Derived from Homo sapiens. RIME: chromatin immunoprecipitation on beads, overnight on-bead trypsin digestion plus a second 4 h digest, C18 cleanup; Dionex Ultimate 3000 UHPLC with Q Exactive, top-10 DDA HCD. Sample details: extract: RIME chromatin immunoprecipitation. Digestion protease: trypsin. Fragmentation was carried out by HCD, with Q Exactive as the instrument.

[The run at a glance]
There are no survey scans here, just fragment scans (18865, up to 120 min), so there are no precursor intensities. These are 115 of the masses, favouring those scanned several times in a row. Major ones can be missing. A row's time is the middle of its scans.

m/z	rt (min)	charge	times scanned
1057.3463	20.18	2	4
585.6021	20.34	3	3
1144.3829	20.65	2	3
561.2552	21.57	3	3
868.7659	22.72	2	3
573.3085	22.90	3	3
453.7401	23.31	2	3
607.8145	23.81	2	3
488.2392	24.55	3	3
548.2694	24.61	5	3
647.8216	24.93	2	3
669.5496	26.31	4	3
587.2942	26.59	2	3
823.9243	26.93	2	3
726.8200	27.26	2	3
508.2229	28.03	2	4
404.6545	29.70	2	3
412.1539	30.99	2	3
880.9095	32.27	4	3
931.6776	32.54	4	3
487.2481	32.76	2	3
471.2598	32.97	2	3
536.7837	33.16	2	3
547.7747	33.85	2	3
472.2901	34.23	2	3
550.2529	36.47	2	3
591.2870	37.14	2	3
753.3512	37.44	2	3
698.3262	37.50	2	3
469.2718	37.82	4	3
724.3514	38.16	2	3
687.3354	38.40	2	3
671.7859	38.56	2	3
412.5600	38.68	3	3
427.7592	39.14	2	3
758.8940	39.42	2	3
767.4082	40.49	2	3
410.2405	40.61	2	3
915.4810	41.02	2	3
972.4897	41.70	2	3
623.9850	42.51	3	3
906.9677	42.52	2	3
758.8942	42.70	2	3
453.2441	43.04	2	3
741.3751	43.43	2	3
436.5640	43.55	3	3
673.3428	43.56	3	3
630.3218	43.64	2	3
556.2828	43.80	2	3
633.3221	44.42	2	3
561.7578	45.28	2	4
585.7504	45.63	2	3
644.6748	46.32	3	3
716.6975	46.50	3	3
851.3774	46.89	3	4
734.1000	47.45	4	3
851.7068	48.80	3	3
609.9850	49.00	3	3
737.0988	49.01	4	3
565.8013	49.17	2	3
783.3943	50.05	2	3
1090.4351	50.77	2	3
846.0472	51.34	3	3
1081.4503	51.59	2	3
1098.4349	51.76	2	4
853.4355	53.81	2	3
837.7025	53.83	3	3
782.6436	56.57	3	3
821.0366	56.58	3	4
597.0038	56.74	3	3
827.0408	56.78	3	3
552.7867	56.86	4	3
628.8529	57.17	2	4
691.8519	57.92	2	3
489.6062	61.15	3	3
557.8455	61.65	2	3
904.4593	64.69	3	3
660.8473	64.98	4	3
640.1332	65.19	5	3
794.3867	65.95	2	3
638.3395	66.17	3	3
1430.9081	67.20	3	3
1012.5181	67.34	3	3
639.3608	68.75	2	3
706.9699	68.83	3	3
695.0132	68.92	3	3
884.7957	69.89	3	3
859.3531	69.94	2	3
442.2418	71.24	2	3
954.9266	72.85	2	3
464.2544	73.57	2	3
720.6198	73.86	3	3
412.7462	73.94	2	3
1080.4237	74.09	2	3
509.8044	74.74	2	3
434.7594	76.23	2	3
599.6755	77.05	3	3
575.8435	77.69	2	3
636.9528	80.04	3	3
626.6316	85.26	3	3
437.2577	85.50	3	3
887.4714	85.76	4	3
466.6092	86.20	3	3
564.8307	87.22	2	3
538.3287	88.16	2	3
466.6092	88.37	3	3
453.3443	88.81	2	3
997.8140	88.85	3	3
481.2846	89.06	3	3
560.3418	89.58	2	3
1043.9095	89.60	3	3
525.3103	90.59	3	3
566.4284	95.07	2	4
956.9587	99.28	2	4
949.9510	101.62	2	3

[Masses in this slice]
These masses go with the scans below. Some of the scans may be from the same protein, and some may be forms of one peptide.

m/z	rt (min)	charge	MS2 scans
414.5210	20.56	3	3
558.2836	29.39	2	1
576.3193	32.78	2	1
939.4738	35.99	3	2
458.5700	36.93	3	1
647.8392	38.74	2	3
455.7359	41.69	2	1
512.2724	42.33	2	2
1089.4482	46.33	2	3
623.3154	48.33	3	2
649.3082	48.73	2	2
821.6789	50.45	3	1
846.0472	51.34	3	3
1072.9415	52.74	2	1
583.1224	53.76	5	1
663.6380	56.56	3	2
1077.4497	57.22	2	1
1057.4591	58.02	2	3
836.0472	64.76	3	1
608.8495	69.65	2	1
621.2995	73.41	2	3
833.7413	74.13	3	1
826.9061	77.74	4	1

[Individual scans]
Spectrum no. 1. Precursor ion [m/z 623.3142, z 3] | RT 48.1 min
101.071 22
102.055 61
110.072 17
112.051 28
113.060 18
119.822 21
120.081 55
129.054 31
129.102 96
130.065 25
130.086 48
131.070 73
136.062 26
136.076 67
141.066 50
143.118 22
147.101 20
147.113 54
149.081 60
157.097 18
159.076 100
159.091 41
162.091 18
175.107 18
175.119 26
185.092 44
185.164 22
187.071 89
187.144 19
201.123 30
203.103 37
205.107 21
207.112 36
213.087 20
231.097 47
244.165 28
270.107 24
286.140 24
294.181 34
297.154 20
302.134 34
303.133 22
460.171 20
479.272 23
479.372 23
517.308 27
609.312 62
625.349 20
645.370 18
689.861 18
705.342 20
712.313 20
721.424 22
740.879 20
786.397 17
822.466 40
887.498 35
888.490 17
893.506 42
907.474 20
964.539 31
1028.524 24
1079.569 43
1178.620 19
Leading candidate: GETTTEAVDAATAEKVFK, 0.99
From: Immunoglobulin G-binding protein G (spg, P06654, Streptococcus sp.), a common contaminant
Assignments: 102.055: Imm-E, 120.081: Imm-F, 129.102: y1-H2O, 130.086: y1-NH3, 147.113: y1, 159.076: a2, 187.071: b2, 270.107: b3-H2O, 286.140: internal-AVD, 294.181: y2, 302.134: internal-TEA, 625.349: y12++, 689.861: y13++, 721.424: y6, 822.466: y7, 893.506: y8, 964.539: y9, 1079.569: y10

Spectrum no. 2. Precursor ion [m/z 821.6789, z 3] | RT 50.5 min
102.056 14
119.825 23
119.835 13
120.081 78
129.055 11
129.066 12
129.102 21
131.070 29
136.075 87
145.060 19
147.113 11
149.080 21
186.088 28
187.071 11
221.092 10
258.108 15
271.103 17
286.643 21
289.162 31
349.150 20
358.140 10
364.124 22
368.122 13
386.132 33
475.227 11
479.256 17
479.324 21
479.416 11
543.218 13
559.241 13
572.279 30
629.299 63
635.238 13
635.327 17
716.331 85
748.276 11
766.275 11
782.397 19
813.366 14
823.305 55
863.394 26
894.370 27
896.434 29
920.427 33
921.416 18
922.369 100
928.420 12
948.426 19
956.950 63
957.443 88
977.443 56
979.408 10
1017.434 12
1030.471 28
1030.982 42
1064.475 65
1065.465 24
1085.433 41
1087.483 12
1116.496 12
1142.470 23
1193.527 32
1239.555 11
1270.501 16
Leading candidate: [-17.0265]-QDHPSSMGVYGQESGGFSGPGENR, 0.99
From: RNA-binding protein EWS (EWSR1, Q01844)
Assignments: 102.056: Imm-E, 120.081: Imm-F, 136.075: Imm-Y, 145.060: internal-SG, 186.088: internal-GQ, 187.071: internal-GE, 221.092: internal-YG, 258.108: internal-QE, 286.643: y5++, 289.162: y2, 349.150: internal-YGQ, 364.124: b3, 475.227: y4, 543.218: b10++, 572.279: y5, 629.299: y6, 635.238: b6, 716.331: y7, 748.276: b7-H2O, 766.275: b7, 823.305: b8, 863.394: y8, 894.370: a9, 920.427: y9, 922.369: b9, 977.443: y10, 1064.475: y11, 1085.433: b10, 1142.470: b11, 1193.527: y12, 1270.501: b12

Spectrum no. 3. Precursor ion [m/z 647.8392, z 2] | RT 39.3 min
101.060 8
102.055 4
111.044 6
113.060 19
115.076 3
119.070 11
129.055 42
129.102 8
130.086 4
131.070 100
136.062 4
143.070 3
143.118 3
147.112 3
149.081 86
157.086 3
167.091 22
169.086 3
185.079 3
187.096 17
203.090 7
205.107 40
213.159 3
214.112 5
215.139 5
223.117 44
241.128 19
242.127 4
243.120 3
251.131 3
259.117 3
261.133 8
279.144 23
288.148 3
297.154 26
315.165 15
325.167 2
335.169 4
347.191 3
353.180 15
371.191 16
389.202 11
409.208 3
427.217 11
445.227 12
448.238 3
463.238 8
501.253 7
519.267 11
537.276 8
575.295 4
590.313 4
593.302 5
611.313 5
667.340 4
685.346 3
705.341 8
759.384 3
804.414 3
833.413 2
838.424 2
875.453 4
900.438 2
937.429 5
Leading candidate: no peptide assigned

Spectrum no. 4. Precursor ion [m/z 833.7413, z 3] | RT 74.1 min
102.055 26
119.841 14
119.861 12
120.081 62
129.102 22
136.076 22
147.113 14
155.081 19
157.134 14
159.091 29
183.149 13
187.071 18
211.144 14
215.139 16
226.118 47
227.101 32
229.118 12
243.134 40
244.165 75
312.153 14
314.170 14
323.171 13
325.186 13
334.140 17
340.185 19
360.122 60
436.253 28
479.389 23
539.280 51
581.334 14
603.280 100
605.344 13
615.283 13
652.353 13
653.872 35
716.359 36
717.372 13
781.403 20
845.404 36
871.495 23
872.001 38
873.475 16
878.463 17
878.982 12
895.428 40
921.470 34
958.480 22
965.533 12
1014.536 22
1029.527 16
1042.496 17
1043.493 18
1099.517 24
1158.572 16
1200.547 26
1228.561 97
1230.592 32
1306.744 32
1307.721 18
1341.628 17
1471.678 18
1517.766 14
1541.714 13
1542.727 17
Leading candidate: IREYFGEFGEIEAIELPM[+15.9949]DPK, 0.99
From: Heterogeneous nuclear ribonucleoprotein A/B (HNRNPAB, Q99729)
Assignments: 102.055: Imm-E, 120.081: Imm-F, 129.102: y1-H2O, 136.076: Imm-Y, 147.113: y1, 244.165: y2, 314.170: internal-IEA, 334.140: internal-FGE, 340.185: internal-ELP, 360.122: internal-PM[+15.9949]D, 539.280: y5-CH4SO, 603.280: y5, 716.359: y6, 781.403: y7-CH4SO, 845.404: y7, 895.428: b7, 958.480: y8, 965.533: y9-CH4SO, 1029.527: y9, 1042.496: b8, 1043.493: b8 iso1, 1099.517: b9, 1158.572: y10, 1228.561: b10, 1341.628: b11, 1541.714: b13, 1542.727: b13 iso1

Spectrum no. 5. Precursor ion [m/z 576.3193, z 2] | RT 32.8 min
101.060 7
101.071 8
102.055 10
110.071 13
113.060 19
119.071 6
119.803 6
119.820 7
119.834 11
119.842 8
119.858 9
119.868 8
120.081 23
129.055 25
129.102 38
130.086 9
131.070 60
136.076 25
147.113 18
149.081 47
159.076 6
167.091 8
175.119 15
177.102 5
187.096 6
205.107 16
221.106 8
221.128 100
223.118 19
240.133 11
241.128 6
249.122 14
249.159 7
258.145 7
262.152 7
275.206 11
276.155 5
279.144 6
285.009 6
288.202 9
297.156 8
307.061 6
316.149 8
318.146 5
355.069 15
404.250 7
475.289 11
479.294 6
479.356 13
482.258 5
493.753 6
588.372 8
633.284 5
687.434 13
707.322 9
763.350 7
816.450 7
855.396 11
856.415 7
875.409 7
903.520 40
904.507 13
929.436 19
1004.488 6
Leading candidate: TFSEVLAEKK, 0.99
From: Zinc finger CCCH domain-containing protein 11A (ZC3H11A, O75152)
Assignments: 102.055: Imm-E, 120.081: Imm-F, 129.102: y1-H2O, 130.086: y1-NH3, 147.113: y1, 221.128: a2, 249.122: b2, 275.206: y2, 316.149: internal-SEV, 318.146: b3-H2O, 404.250: y3, 475.289: y4, 588.372: y5, 687.434: y6, 903.520: y8

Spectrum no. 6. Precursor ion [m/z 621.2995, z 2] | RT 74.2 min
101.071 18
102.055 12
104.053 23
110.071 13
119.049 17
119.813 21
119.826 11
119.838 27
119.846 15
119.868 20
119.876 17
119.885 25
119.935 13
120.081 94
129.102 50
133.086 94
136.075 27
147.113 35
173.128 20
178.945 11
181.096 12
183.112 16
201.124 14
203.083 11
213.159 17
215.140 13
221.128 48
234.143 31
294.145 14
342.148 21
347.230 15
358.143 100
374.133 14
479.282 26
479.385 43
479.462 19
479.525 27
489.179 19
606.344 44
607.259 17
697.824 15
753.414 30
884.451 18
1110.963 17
Leading candidate: [-17.0265]-QVM[+15.9949]MFSATLSK, 0.98
From: Spliceosome RNA helicase DDX39B (DDX39B, Q13838)
Assignments: 101.071: Imm-Q, 104.053: Imm-M, 120.081: Imm-F, 129.102: y1-H2O, 147.113: y1, 183.112: a2, 234.143: y2, 294.145: b3-CH4SO, 347.230: y3, 358.143: b3, 489.179: b4, 606.344: y6, 753.414: y7, 884.451: y8

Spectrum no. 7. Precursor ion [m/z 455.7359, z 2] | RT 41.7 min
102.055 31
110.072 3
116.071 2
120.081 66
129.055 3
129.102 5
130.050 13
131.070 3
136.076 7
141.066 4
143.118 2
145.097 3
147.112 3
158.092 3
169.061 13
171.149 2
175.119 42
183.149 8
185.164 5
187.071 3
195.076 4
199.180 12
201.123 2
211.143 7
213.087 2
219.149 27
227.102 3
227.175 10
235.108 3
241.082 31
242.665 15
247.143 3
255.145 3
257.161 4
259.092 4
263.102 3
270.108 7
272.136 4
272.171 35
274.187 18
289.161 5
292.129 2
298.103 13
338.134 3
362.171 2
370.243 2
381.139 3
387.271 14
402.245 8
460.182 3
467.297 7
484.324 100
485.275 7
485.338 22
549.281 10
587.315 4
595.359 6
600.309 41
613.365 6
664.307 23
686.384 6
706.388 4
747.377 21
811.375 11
Leading candidate: [-17.0265]-QGEEPLVR, 0.99
From: Zinc finger CCCH domain-containing protein 11A (ZC3H11A, O75152) (or a close relative)
Assignments: 102.055: Imm-E, 141.066: a2, 158.092: y1-NH3, 169.061: b2, 175.119: y1, 242.665: y4++, 257.161: y2-NH3, 270.108: a3, 274.187: y2, 298.103: b3, 370.243: y3-NH3, 387.271: y3, 467.297: y4-NH3, 484.324: y4, 595.359: y5-H2O, 613.365: y5
Probably mixed in: VFDM[+15.9949]LNR, 2+, precursor 455.73. Ions: 247.143: b2, 289.161: y2, 362.171: b3, 402.245: y3, 549.281: y4, 664.307: y5, 811.375: y6

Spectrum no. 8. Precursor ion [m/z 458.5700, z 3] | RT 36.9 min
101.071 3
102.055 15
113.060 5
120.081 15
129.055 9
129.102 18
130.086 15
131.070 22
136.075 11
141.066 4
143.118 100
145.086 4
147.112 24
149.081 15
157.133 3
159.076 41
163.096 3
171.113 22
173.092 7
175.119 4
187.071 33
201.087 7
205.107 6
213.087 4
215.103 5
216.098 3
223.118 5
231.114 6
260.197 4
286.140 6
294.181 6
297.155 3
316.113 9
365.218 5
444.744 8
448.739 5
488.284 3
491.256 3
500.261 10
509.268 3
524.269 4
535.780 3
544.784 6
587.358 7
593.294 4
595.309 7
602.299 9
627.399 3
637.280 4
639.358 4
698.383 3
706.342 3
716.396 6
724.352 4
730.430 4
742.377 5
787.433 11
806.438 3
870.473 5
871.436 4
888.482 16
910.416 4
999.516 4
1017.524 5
Leading candidate: QLLQSQATEAER, 0.55
From: Adenomatous polyposis coli protein (APC, P25054), if the peptide is right
Assignments: 101.071: a1, 102.055: Imm-E, 175.119: y1, 698.383: b6, 870.473: b8, 999.516: b9

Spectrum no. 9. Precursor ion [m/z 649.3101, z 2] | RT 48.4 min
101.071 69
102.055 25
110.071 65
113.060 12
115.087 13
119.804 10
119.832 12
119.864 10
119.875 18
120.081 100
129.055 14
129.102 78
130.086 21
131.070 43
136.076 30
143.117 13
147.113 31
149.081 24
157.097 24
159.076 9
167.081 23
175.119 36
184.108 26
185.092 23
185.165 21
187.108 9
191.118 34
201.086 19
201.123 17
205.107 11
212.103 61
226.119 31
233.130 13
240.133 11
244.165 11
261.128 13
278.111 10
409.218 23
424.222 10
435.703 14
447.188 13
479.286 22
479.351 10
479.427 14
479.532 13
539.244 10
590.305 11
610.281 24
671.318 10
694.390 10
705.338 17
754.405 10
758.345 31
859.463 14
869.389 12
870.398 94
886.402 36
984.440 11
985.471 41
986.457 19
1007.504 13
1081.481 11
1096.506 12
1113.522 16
Leading candidate: SPQVQSFDFSR, 0.99
From: Laminin subunit alpha-1 (LAMA1, P25391)
Assignments: 101.071: Imm-Q, 120.081: Imm-F, 157.097: a2, 167.081: b2-H2O, 175.119: y1, 185.092: b2, 409.218: y3, 610.281: b6-NH3, 671.318: y5, 758.345: y6, 886.402: y7, 985.471: y8, 1096.506: y9-NH3, 1113.522: y9

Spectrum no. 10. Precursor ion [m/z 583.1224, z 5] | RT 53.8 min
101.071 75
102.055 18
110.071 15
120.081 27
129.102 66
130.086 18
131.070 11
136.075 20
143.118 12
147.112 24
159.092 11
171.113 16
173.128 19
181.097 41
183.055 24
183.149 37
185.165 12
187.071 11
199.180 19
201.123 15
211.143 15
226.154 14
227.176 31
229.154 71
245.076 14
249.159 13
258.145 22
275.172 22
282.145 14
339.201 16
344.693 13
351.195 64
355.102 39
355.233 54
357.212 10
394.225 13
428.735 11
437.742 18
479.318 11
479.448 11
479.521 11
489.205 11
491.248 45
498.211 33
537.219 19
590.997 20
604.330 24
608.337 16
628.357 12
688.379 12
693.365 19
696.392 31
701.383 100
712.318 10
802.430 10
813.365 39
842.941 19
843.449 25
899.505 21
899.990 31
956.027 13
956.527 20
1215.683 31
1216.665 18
Leading candidate: KPLPDHVSIVEPKDEILPTTPISEQK isolated at M+1, 0.90
Assignments: 101.071: Imm-Q, 102.055: Imm-E, 110.071: Imm-H, 129.102: y1-H2O, 130.086: y1-NH3, 147.112: y1, 226.154: b2, 258.145: y2-NH3, 275.172: y2, 344.693: b6++, 351.195: y6++, 394.225: b7++, 428.735: b8-H2O++, 437.742: b8++, 491.248: y4, 604.330: y5, 608.337: b11++, 688.379: b6, 696.392: internal-PKDEIL, 701.383: y6, 802.430: y7, 842.941: b15++, 843.449: b15++ iso1, 899.505: b16++, 956.027: b17++, 956.527: b17++ iso1, 1215.683: b11

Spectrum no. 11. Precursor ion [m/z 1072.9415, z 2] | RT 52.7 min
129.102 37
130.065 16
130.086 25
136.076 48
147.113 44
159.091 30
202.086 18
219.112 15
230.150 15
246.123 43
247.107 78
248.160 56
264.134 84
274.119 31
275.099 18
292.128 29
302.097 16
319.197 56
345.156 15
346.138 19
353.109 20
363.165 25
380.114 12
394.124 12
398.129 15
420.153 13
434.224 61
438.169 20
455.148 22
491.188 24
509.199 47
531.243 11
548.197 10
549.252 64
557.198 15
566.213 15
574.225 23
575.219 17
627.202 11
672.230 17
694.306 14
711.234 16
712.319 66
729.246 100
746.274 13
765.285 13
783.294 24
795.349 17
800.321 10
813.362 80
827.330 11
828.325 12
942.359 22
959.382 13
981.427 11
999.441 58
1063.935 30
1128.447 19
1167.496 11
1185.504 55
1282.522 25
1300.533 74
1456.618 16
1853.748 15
Leading candidate: [-17.0265]-QYANDNGVDGEWTYDDATK, 0.99
From: Immunoglobulin G-binding protein G (spg, P06654, Streptococcus sp.), a common contaminant
Assignments: 129.102: y1-H2O, 130.086: y1-NH3, 136.076: Imm-Y, 147.113: y1, 159.091: Imm-W, 230.150: y2-H2O, 247.107: a2, 248.160: y2, 275.099: b2, 302.097: internal-DGE, 319.197: y3, 346.138: b3, 394.124: internal-YDD, 434.224: y4, 531.243: y5-H2O, 549.252: y5, 557.198: b5-H2O, 672.230: b6-NH3, 694.306: y6-H2O, 712.319: y6, 729.246: b7-NH3, 746.274: b7, 795.349: y7-H2O, 813.362: y7, 827.330: b8-H2O, 942.359: b9-H2O, 981.427: y8-H2O, 999.441: y8, 1063.935: p-H2O++, 1167.496: y10-H2O, 1185.504: y10, 1282.522: y11-H2O, 1300.533: y11, 1456.618: y13, 1853.748: y17-NH3

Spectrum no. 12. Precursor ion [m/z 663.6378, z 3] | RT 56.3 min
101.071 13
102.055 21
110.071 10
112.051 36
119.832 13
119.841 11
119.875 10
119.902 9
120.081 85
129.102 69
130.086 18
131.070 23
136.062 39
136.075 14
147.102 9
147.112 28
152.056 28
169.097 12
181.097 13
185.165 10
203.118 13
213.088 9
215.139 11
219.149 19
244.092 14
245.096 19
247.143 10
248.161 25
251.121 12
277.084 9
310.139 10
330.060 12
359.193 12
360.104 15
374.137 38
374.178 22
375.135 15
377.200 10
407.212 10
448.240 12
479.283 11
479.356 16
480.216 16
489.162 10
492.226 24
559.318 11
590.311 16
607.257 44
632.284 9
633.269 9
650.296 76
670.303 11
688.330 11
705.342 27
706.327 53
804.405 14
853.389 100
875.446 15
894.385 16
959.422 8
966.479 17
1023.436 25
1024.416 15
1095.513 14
Leading candidate: KFMQDPM[+15.9949]EIFVDDETK, 0.99
From: Spliceosome RNA helicase DDX39B (DDX39B, Q13838)
Assignments: 101.071: Imm-Q, 102.055: Imm-E, 120.081: Imm-F, 129.102: y1-H2O, 130.086: y1-NH3, 147.112: y1, 213.088: internal-DP, 219.149: internal-FV-CO, 244.092: internal-QD, 245.096: internal-PM[+15.9949], 247.143: internal-FV, 248.161: y2, 277.084: internal-M[+15.9949]E, 359.193: y3-H2O, 360.104: internal-DDE, 374.137: internal-PM[+15.9949]E, 374.178: b6++, 375.135: internal-MQD, 377.200: y3, 407.212: b3, 489.162: internal-DPM[+15.9949]E, 492.226: y4, 607.257: y5, 632.284: b5-H2O, 633.269: b5-NH3, 650.296: b5, 670.303: y11++, 706.327: y6, 853.389: y7, 894.385: b7, 966.479: y8, 1023.436: b8, 1095.513: y9

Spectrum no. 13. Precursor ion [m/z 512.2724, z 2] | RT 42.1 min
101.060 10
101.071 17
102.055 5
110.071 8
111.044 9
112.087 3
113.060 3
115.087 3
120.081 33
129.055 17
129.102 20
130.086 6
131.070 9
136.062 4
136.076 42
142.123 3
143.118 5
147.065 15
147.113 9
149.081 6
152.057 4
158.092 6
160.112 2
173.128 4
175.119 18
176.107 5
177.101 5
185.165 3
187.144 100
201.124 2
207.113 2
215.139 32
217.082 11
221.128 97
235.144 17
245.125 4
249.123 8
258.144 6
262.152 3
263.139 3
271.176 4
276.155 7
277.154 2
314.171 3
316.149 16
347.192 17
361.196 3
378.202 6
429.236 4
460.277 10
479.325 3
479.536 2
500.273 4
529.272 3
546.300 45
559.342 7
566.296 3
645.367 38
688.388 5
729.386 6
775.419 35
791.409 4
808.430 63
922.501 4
Compared with scan 5, the neutral mass is about 128.09 Da lighter. The peaks in common include that scan's b2 and y1. Moved by the same mass: that scan's y3 to 276.155 (y2 here), y4 to 347.192 (y3 here), y5 to 460.277 (y4 here), y6 to 559.342 (y5 here), y8 to 775.419 (y7 here).
Leading candidate: TFSEVLAEK, 0.99
From: Zinc finger CCCH domain-containing protein 11A (ZC3H11A, O75152)
Assignments: 102.055: Imm-E, 120.081: Imm-F, 129.102: y1-H2O, 130.086: y1-NH3, 147.113: y1, 221.128: a2, 249.123: b2, 258.144: y2-H2O, 276.155: y2, 314.171: internal-LAE, 316.149: internal-SEV, 347.192: y3, 429.236: internal-SEVL, 460.277: y4, 559.342: y5, 688.388: y6, 775.419: y7

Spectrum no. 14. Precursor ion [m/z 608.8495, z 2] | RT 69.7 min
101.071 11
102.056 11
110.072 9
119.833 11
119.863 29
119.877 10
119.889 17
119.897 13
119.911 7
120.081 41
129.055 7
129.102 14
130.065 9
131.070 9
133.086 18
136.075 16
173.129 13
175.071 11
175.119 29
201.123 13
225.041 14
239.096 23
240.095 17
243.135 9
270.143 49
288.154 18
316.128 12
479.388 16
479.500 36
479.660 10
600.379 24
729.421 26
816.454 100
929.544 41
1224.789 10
Leading candidate: SSLLSEIQALR, 0.99
From: Pericentrin (PCNT, O95613)
Assignments: 101.071: Imm-Q, 102.056: Imm-E, 173.129: internal-SL-CO, 175.071: b2, 175.119: y1, 201.123: internal-SL, 243.135: internal-EI, 270.143: b3-H2O, 288.154: b3, 600.379: y5, 729.421: y6, 816.454: y7, 929.544: y8

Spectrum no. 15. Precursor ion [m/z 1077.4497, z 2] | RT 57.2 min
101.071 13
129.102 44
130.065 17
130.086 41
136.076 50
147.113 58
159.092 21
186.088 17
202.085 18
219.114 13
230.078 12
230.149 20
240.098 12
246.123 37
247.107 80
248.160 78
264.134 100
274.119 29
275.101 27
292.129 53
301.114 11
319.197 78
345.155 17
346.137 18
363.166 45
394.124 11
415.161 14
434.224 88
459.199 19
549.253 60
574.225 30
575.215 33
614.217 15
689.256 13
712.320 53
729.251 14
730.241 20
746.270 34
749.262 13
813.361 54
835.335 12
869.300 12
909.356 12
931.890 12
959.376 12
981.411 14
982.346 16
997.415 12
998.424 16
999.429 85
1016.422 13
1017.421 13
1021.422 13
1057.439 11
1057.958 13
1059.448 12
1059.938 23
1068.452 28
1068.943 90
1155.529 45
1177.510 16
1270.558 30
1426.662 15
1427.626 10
Leading candidate: QYANDNGVDGVWTYDDATK with a sodium ion in place of a proton (+21.982 Da) (unlocalised), 0.90
From: Immunoglobulin G-binding protein G (spg, P06654, Streptococcus sp.), a common contaminant
Assignments: 101.071: a1, 129.102: y1-H2O, 130.086: y1-NH3, 136.076: Imm-Y, 147.113: y1, 159.092: Imm-W, 186.088: internal-AN, 230.149: y2-H2O, 248.160: y2, 264.134: a2, 274.119: b2-H2O, 275.101: b2-NH3, 292.129: b2, 319.197: y3, 345.155: b3-H2O, 346.137: b3-NH3, 363.166: b3, 394.124: internal-YDD, 434.224: y4, 459.199: b4-H2O, 549.253: y5, 614.217: b5, 712.320: y6, 813.361: y7, 931.890: y17++, 982.346: b9-NH3, 1068.452: p-H2O++, 1068.943: p-NH3++, 1155.529: y10, 1270.558: y11

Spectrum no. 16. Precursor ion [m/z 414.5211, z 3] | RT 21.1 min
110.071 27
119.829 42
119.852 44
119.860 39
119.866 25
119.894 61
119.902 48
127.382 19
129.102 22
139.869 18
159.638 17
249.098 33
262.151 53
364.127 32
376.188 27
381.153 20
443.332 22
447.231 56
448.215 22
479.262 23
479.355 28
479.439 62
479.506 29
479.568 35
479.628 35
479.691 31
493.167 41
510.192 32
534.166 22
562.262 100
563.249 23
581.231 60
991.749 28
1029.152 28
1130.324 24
Leading candidate: QM[+15.9949]AYENLNDK, 0.90
From: Secretogranin-2 (SCG2, P13521)
Assignments: 129.102: y1-H2O, 376.188: y3, 448.215: y7++, 493.167: b4-NH3, 510.192: b4

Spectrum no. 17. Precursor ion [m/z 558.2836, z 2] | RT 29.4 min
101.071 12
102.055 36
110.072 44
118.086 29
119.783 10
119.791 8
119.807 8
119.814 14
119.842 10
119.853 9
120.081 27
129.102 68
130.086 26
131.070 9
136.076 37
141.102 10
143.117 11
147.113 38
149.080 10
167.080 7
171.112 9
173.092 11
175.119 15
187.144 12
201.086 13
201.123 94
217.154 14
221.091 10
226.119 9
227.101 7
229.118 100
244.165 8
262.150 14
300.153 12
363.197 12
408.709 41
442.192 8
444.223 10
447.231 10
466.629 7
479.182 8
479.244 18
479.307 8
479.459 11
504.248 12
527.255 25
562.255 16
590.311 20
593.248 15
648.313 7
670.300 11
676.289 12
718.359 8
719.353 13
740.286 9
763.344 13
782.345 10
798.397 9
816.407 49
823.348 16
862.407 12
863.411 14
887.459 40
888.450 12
Leading candidate: VEAPETNIDK, 0.99
From: Zinc finger CCCH domain-containing protein 11A (ZC3H11A, O75152)
Assignments: 102.055: Imm-E, 129.102: y1-H2O, 130.086: y1-NH3, 147.113: y1, 201.123: a2, 229.118: b2, 300.153: b3, 408.709: y7++, 442.192: internal-PETN, 444.223: y8++, 590.311: y5, 670.300: internal-PETNID, 719.353: y6, 798.397: y7-H2O, 816.407: y7, 887.459: y8

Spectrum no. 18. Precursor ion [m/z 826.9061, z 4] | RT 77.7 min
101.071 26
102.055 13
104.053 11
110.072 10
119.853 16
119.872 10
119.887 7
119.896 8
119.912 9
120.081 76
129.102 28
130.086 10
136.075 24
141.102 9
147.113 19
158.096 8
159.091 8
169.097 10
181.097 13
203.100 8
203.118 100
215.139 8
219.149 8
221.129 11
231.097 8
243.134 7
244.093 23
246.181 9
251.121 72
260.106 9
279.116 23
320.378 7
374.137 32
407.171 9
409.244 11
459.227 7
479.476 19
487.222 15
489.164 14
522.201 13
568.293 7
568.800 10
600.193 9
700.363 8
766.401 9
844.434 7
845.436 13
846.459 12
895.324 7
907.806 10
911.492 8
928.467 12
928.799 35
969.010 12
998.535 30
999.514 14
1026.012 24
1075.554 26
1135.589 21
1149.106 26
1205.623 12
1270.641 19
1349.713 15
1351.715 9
Leading candidate: FMQDPM[+15.9949]EIFVDDETKLTLHGLQQYYVK, 0.99
From: Spliceosome RNA helicase DDX39B (DDX39B, Q13838)
Assignments: 101.071: Imm-Q, 102.055: Imm-E, 104.053: Imm-M, 110.072: Imm-H, 120.081: Imm-F, 129.102: y1-H2O, 130.086: y1-NH3, 136.075: Imm-Y, 147.113: y1, 203.100: internal-ET-CO, 215.139: internal-LT, 231.097: internal-ET, 243.134: internal-EI, 244.093: internal-QD, 246.181: y2, 251.121: a2, 260.106: internal-MQ, 279.116: b2, 374.137: internal-PM[+15.9949]E, 407.171: b3, 409.244: y3, 487.222: internal-PM[+15.9949]EI, 489.164: internal-DPM[+15.9949]E, 522.201: b4, 568.293: y9++, 568.800: y9++ iso1, 700.363: y5, 766.401: y19+++, 895.324: b7, 928.467: y23+++, 928.799: y23+++ iso1, 998.535: y8, 1026.012: y17++, 1075.554: y18++, 1135.589: y9, 1149.106: y19++, 1205.623: y20++, 1349.713: y11

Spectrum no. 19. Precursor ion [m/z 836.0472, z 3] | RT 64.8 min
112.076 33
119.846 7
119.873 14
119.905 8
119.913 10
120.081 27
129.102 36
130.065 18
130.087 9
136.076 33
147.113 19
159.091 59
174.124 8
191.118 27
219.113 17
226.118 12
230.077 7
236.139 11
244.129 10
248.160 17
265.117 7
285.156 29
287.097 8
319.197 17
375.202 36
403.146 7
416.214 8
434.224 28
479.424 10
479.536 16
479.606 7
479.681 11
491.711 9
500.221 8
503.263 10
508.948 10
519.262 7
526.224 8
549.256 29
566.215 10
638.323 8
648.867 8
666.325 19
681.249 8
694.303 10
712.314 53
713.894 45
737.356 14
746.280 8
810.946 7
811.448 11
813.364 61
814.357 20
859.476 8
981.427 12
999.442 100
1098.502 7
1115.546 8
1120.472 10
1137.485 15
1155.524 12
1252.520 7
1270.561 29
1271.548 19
Relative to scan 15, this peptide measures about 352.23 Da heavier. The peaks in common include that scan's y2, y3, y4, y5, y6, y7, y10 and y11.
Leading candidate: AFK[+27.9949]QYANDNGVDGVWTYDDATK, 0.85 or [+27.9949]-AFKQYANDNGVDGVWTYDDATK, 0.05
These differ only in where the modification sits.
From: Immunoglobulin G-binding protein G (spg, P06654, Streptococcus sp.), a common contaminant
Assignments (best match): 120.081: Imm-F, 129.102: y1-H2O, 130.087: y1-NH3, 136.076: Imm-Y, 147.113: y1, 159.091: Imm-W, 191.118: a2, 219.113: b2, 230.077: internal-ND, 248.160: y2, 265.117: internal-TY, 285.156: internal-K[+27.9949]Q, 287.097: internal-DNG, 319.197: y3, 375.202: b3, 403.146: internal-DDAT, 416.214: y4-H2O, 434.224: y4, 491.711: y8-NH3++, 500.221: y8++, 503.263: b4, 549.256: y5, 666.325: b5, 694.303: y6-H2O, 712.314: y6, 737.356: b6, 813.364: y7, 981.427: y8-H2O, 999.442: y8, 1098.502: y9, 1120.472: b10-NH3, 1137.485: b10, 1155.524: y10, 1270.561: y11

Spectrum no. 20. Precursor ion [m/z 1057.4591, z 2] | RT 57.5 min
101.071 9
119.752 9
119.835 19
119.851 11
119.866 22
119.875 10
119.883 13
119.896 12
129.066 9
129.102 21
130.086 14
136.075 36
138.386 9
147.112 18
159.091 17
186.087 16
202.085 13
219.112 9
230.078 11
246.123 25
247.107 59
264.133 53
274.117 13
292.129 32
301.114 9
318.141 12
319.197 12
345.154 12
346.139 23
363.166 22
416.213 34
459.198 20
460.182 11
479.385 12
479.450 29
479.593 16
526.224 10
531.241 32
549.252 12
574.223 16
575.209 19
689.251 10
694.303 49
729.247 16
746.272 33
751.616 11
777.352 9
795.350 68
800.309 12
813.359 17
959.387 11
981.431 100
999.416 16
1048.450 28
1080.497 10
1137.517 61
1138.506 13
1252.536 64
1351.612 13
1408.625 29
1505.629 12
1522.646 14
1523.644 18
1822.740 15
Leading candidate: no reliable match

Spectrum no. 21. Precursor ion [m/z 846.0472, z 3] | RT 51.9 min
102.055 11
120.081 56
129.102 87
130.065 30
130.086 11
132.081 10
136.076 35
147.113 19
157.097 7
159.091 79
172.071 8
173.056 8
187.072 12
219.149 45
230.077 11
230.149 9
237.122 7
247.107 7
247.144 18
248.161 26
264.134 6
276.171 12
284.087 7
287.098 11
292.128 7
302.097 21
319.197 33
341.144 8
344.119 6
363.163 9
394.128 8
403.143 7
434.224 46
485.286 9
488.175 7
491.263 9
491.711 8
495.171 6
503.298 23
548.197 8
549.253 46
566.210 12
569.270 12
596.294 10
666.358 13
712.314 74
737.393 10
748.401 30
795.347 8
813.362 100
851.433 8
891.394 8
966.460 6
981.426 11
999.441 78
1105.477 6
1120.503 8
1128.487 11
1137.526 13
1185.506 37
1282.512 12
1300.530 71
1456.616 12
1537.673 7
Relative to scan 11, this peptide measures about 391.25 Da heavier. Recurring here: scan 11's y4, y5, y6, y7, y8, y10, y11 and y13. Shifted by that mass: scan 11's b2 to 666.358 (b5 here), b3 to 737.393 (b6 here), b7 to 1137.526 (b10 here).
Leading candidate: VFKQYANDNGVDGEWTYDDATK, 0.99
From: Immunoglobulin G-binding protein G (spg, P06654, Streptococcus sp.), a common contaminant
Assignments: 102.055: Imm-E, 120.081: Imm-F, 129.102: y1-H2O, 130.086: y1-NH3, 136.076: Imm-Y, 147.113: y1, 157.097: internal-GV, 159.091: Imm-W, 172.071: internal-NG, 173.056: internal-DG, 187.072: internal-GE, 219.149: a2, 230.077: internal-ND, 230.149: y2-H2O, 247.144: b2, 248.161: y2, 264.134: internal-QY-CO, 276.171: internal-FK, 284.087: internal-DGE-H2O, 287.098: internal-DNG, 292.128: internal-QY, 302.097: internal-DGE, 319.197: y3, 344.119: internal-NDN, 363.163: internal-QYA, 403.143: internal-DDAT, 434.224: y4, 485.286: b4-H2O, 488.175: internal-DGEW, 491.263: internal-KQYA, 491.711: y8-NH3++, 495.171: internal-TYDD, 503.298: b4, 549.253: y5, 569.270: b10++, 666.358: b5, 712.314: y6, 737.393: b6, 795.347: y7-H2O, 813.362: y7, 851.433: b7, 966.460: b8, 981.426: y8-H2O, 999.441: y8, 1120.503: b10-NH3, 1128.487: y9, 1137.526: b10, 1185.506: y10, 1282.512: y11-H2O, 1300.530: y11, 1456.616: y13, 1537.673: b14

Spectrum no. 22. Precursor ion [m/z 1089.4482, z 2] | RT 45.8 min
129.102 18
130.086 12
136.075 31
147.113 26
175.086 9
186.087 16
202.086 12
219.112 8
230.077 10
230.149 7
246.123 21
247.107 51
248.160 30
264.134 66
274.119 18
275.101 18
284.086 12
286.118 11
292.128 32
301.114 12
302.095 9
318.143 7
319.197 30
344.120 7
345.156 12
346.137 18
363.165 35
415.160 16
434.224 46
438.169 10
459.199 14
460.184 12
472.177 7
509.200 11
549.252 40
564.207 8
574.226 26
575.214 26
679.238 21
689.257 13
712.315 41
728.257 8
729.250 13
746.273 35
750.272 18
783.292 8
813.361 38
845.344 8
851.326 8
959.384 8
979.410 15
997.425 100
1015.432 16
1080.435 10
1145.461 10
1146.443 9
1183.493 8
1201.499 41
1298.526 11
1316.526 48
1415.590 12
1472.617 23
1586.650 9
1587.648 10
Against scan 11, this peptide measures about 33.01 Da heavier. Recurring here: that scan's y1, y2, y3, y4, y5, y6 and y7.
Leading candidate: QYANDNGVDGEW[+15.9949]TYDDATK, 0.90
From: Immunoglobulin G-binding protein G (spg, P06654, Streptococcus sp.), a common contaminant
Assignments: 129.102: y1-H2O, 130.086: y1-NH3, 136.075: Imm-Y, 147.113: y1, 186.087: internal-AN, 230.077: internal-ND, 230.149: y2-H2O, 248.160: y2, 264.134: a2, 274.119: b2-H2O, 275.101: b2-NH3, 284.086: internal-DGE-H2O, 292.128: b2, 301.114: internal-AND, 302.095: internal-DGE, 319.197: y3, 344.120: internal-NDN, 345.156: b3-H2O, 346.137: b3-NH3, 363.165: b3, 434.224: y4, 459.199: b4-H2O, 460.184: b4-NH3, 549.252: y5, 574.226: b5-H2O, 575.214: b5-NH3, 689.257: b6-NH3, 712.315: y6, 746.273: b7-NH3, 813.361: y7, 845.344: b8-NH3, 959.384: b9-H2O, 997.425: y8-H2O, 1015.432: y8, 1080.435: p-H2O++, 1183.493: y10-H2O, 1201.499: y10, 1298.526: y11-H2O, 1316.526: y11, 1415.590: y12, 1472.617: y13, 1586.650: y14, 1587.648: y14 iso1

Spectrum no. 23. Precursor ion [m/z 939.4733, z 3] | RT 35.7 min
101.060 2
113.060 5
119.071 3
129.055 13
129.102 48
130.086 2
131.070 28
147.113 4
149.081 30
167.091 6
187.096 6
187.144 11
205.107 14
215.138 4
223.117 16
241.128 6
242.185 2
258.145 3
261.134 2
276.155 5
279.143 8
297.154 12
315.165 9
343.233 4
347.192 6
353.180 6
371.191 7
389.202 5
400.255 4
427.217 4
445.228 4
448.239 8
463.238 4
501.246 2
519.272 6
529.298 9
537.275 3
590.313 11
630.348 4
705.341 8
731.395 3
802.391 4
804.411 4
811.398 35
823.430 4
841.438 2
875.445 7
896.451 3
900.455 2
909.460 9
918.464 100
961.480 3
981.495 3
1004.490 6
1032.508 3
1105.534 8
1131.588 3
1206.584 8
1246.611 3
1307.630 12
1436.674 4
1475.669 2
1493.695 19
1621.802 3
Leading candidate: not identified

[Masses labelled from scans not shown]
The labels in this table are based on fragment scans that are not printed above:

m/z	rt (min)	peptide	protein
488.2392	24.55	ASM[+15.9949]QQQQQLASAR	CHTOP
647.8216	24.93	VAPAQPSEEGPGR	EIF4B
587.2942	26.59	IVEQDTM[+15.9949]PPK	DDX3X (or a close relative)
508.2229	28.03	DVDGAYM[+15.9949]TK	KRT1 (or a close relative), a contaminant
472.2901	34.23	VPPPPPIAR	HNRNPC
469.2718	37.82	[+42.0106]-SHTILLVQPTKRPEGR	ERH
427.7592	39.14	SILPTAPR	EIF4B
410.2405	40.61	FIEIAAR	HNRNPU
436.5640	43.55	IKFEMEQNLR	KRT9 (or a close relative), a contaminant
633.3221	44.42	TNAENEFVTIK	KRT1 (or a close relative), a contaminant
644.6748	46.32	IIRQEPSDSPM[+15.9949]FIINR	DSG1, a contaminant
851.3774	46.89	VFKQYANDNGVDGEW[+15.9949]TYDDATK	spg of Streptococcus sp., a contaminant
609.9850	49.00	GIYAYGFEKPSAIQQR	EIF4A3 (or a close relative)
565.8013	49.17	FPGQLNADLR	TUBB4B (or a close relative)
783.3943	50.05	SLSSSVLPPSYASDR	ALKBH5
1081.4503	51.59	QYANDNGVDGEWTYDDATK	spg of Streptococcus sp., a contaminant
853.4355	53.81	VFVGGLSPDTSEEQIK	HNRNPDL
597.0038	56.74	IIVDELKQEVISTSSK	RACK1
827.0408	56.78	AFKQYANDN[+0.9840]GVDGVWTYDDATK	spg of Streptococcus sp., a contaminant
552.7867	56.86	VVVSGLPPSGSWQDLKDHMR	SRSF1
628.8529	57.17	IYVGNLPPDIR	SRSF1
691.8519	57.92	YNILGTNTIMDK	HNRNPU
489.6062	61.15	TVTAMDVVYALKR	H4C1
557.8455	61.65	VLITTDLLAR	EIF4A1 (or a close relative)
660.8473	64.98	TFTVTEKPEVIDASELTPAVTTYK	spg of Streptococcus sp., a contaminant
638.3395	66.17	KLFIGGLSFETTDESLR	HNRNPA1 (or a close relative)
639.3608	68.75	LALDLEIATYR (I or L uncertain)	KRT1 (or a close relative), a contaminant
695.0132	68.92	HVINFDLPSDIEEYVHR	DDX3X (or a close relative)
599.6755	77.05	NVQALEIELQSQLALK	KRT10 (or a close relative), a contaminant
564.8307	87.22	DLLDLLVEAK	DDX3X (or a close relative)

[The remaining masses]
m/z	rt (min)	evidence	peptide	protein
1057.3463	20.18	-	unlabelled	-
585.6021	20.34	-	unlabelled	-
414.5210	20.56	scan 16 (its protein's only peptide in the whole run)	QM[+15.9949]AYENLNDK	SCG2 (rests on one peptide)
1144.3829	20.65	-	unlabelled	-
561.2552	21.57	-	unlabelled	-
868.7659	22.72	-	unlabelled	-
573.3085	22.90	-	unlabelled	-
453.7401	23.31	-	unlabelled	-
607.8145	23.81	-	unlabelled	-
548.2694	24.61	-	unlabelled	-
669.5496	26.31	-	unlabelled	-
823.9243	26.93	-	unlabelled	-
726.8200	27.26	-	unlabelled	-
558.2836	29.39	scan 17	VEAPETNIDK	ZC3H11A
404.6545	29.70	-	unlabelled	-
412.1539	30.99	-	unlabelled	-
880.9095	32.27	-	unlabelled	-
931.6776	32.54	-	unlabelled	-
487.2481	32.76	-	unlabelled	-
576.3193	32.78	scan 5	TFSEVLAEKK	ZC3H11A
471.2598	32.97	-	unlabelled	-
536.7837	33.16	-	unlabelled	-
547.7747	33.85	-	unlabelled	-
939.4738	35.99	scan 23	unlabelled	-
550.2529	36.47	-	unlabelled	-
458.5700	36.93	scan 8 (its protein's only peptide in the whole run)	QLLQSQATEAER (uncertain)	APC, if the peptide is right (rests on one peptide)
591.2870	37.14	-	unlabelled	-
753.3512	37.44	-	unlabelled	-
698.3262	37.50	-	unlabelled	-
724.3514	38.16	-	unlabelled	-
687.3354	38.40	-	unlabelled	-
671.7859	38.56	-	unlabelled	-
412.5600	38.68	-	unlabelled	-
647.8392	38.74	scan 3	unlabelled	-
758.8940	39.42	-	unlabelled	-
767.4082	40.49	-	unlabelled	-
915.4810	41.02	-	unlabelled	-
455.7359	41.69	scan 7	[-17.0265]-QGEEPLVR	ZC3H11A (or a close relative)
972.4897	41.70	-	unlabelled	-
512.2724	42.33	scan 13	TFSEVLAEK	ZC3H11A
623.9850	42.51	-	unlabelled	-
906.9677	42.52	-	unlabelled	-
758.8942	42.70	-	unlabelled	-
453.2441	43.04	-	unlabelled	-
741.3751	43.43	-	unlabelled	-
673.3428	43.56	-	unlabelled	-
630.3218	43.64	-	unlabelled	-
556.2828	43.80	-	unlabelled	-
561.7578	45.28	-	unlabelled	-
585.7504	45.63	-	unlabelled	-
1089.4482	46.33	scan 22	QYANDNGVDGEW[+15.9949]TYDDATK	spg of Streptococcus sp., a contaminant
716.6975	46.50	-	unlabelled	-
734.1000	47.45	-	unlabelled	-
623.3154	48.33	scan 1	GETTTEAVDAATAEKVFK	spg of Streptococcus sp., a contaminant
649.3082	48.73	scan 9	SPQVQSFDFSR	LAMA1
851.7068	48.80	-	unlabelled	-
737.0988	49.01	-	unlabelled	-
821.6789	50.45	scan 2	[-17.0265]-QDHPSSMGVYGQESGGFSGPGENR	EWSR1
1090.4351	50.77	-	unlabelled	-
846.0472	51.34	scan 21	VFKQYANDNGVDGEWTYDDATK	spg of Streptococcus sp., a contaminant
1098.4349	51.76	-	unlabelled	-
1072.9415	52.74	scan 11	[-17.0265]-QYANDNGVDGEWTYDDATK	spg of Streptococcus sp., a contaminant
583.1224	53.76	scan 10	KPLPDHVSIVEPKDEILPTTPISEQK isolated at M+1	-
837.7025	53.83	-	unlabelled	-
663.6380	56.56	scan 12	KFMQDPM[+15.9949]EIFVDDETK	DDX39B
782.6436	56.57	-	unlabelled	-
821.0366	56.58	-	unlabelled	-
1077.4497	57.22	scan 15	QYANDNGVDGVWTYDDATK and a sodium ion in place of a proton (+21.982 Da), position not fixed by the fragments	spg of Streptococcus sp., a contaminant
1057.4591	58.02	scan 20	unlabelled	-
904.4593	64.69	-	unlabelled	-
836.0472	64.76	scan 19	AFK[+27.9949]QYANDNGVDGVWTYDDATK (site uncertain)	spg of Streptococcus sp., a contaminant
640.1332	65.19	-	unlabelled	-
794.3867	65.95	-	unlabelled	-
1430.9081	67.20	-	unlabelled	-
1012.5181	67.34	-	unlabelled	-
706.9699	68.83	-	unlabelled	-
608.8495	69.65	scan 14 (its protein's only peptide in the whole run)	SSLLSEIQALR	PCNT (rests on one peptide)
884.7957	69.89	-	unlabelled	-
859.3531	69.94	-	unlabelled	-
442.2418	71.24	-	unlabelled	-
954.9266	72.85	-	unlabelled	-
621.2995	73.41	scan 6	[-17.0265]-QVM[+15.9949]MFSATLSK	DDX39B
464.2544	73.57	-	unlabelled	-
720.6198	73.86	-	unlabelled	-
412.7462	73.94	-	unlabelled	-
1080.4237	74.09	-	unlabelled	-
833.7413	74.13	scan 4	IREYFGEFGEIEAIELPM[+15.9949]DPK	HNRNPAB
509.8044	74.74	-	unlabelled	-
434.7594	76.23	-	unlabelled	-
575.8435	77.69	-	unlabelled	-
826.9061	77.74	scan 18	FMQDPM[+15.9949]EIFVDDETKLTLHGLQQYYVK	DDX39B
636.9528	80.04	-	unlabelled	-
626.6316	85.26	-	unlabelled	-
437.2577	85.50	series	likely an ethoxylated polymer, one of a series 44.026 Da apart in neutral mass	-
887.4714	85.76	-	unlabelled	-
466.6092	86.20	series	likely an ethoxylated polymer, one of a series 44.026 Da apart in neutral mass	-
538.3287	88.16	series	likely an ethoxylated polymer, one of a series 44.026 Da apart in neutral mass	-
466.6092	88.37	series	likely an ethoxylated polymer, one of a series 44.026 Da apart in neutral mass	-
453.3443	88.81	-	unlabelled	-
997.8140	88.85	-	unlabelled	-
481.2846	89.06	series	likely an ethoxylated polymer, one of a series 44.026 Da apart in neutral mass	-
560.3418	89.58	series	likely an ethoxylated polymer, one of a series 44.026 Da apart in neutral mass	-
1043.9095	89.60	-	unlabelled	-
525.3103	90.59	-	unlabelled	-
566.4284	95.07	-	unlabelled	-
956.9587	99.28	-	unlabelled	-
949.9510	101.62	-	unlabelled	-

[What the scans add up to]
- Scans 1, 11, 15, 19, 21 and 22: 5 peptides of Immunoglobulin G-binding protein G (spg, P06654, Streptococcus sp.), a common contaminant. These scans cover residues 240-276 and 325-346 of its 448 residues.
- Scans 5, 7, 13 and 17: 4 peptides of Zinc finger CCCH domain-containing protein 11A (ZC3H11A, O75152). These scans cover residues 270-277, 311-320 and 405-414 of its 810 residues. 1 of the peptides could also come from a close relative.
- Scans 6, 12 and 18: 3 peptides of Spliceosome RNA helicase DDX39B (DDX39B, Q13838). These scans cover residues 223-233 and 241-268 of its 428 residues.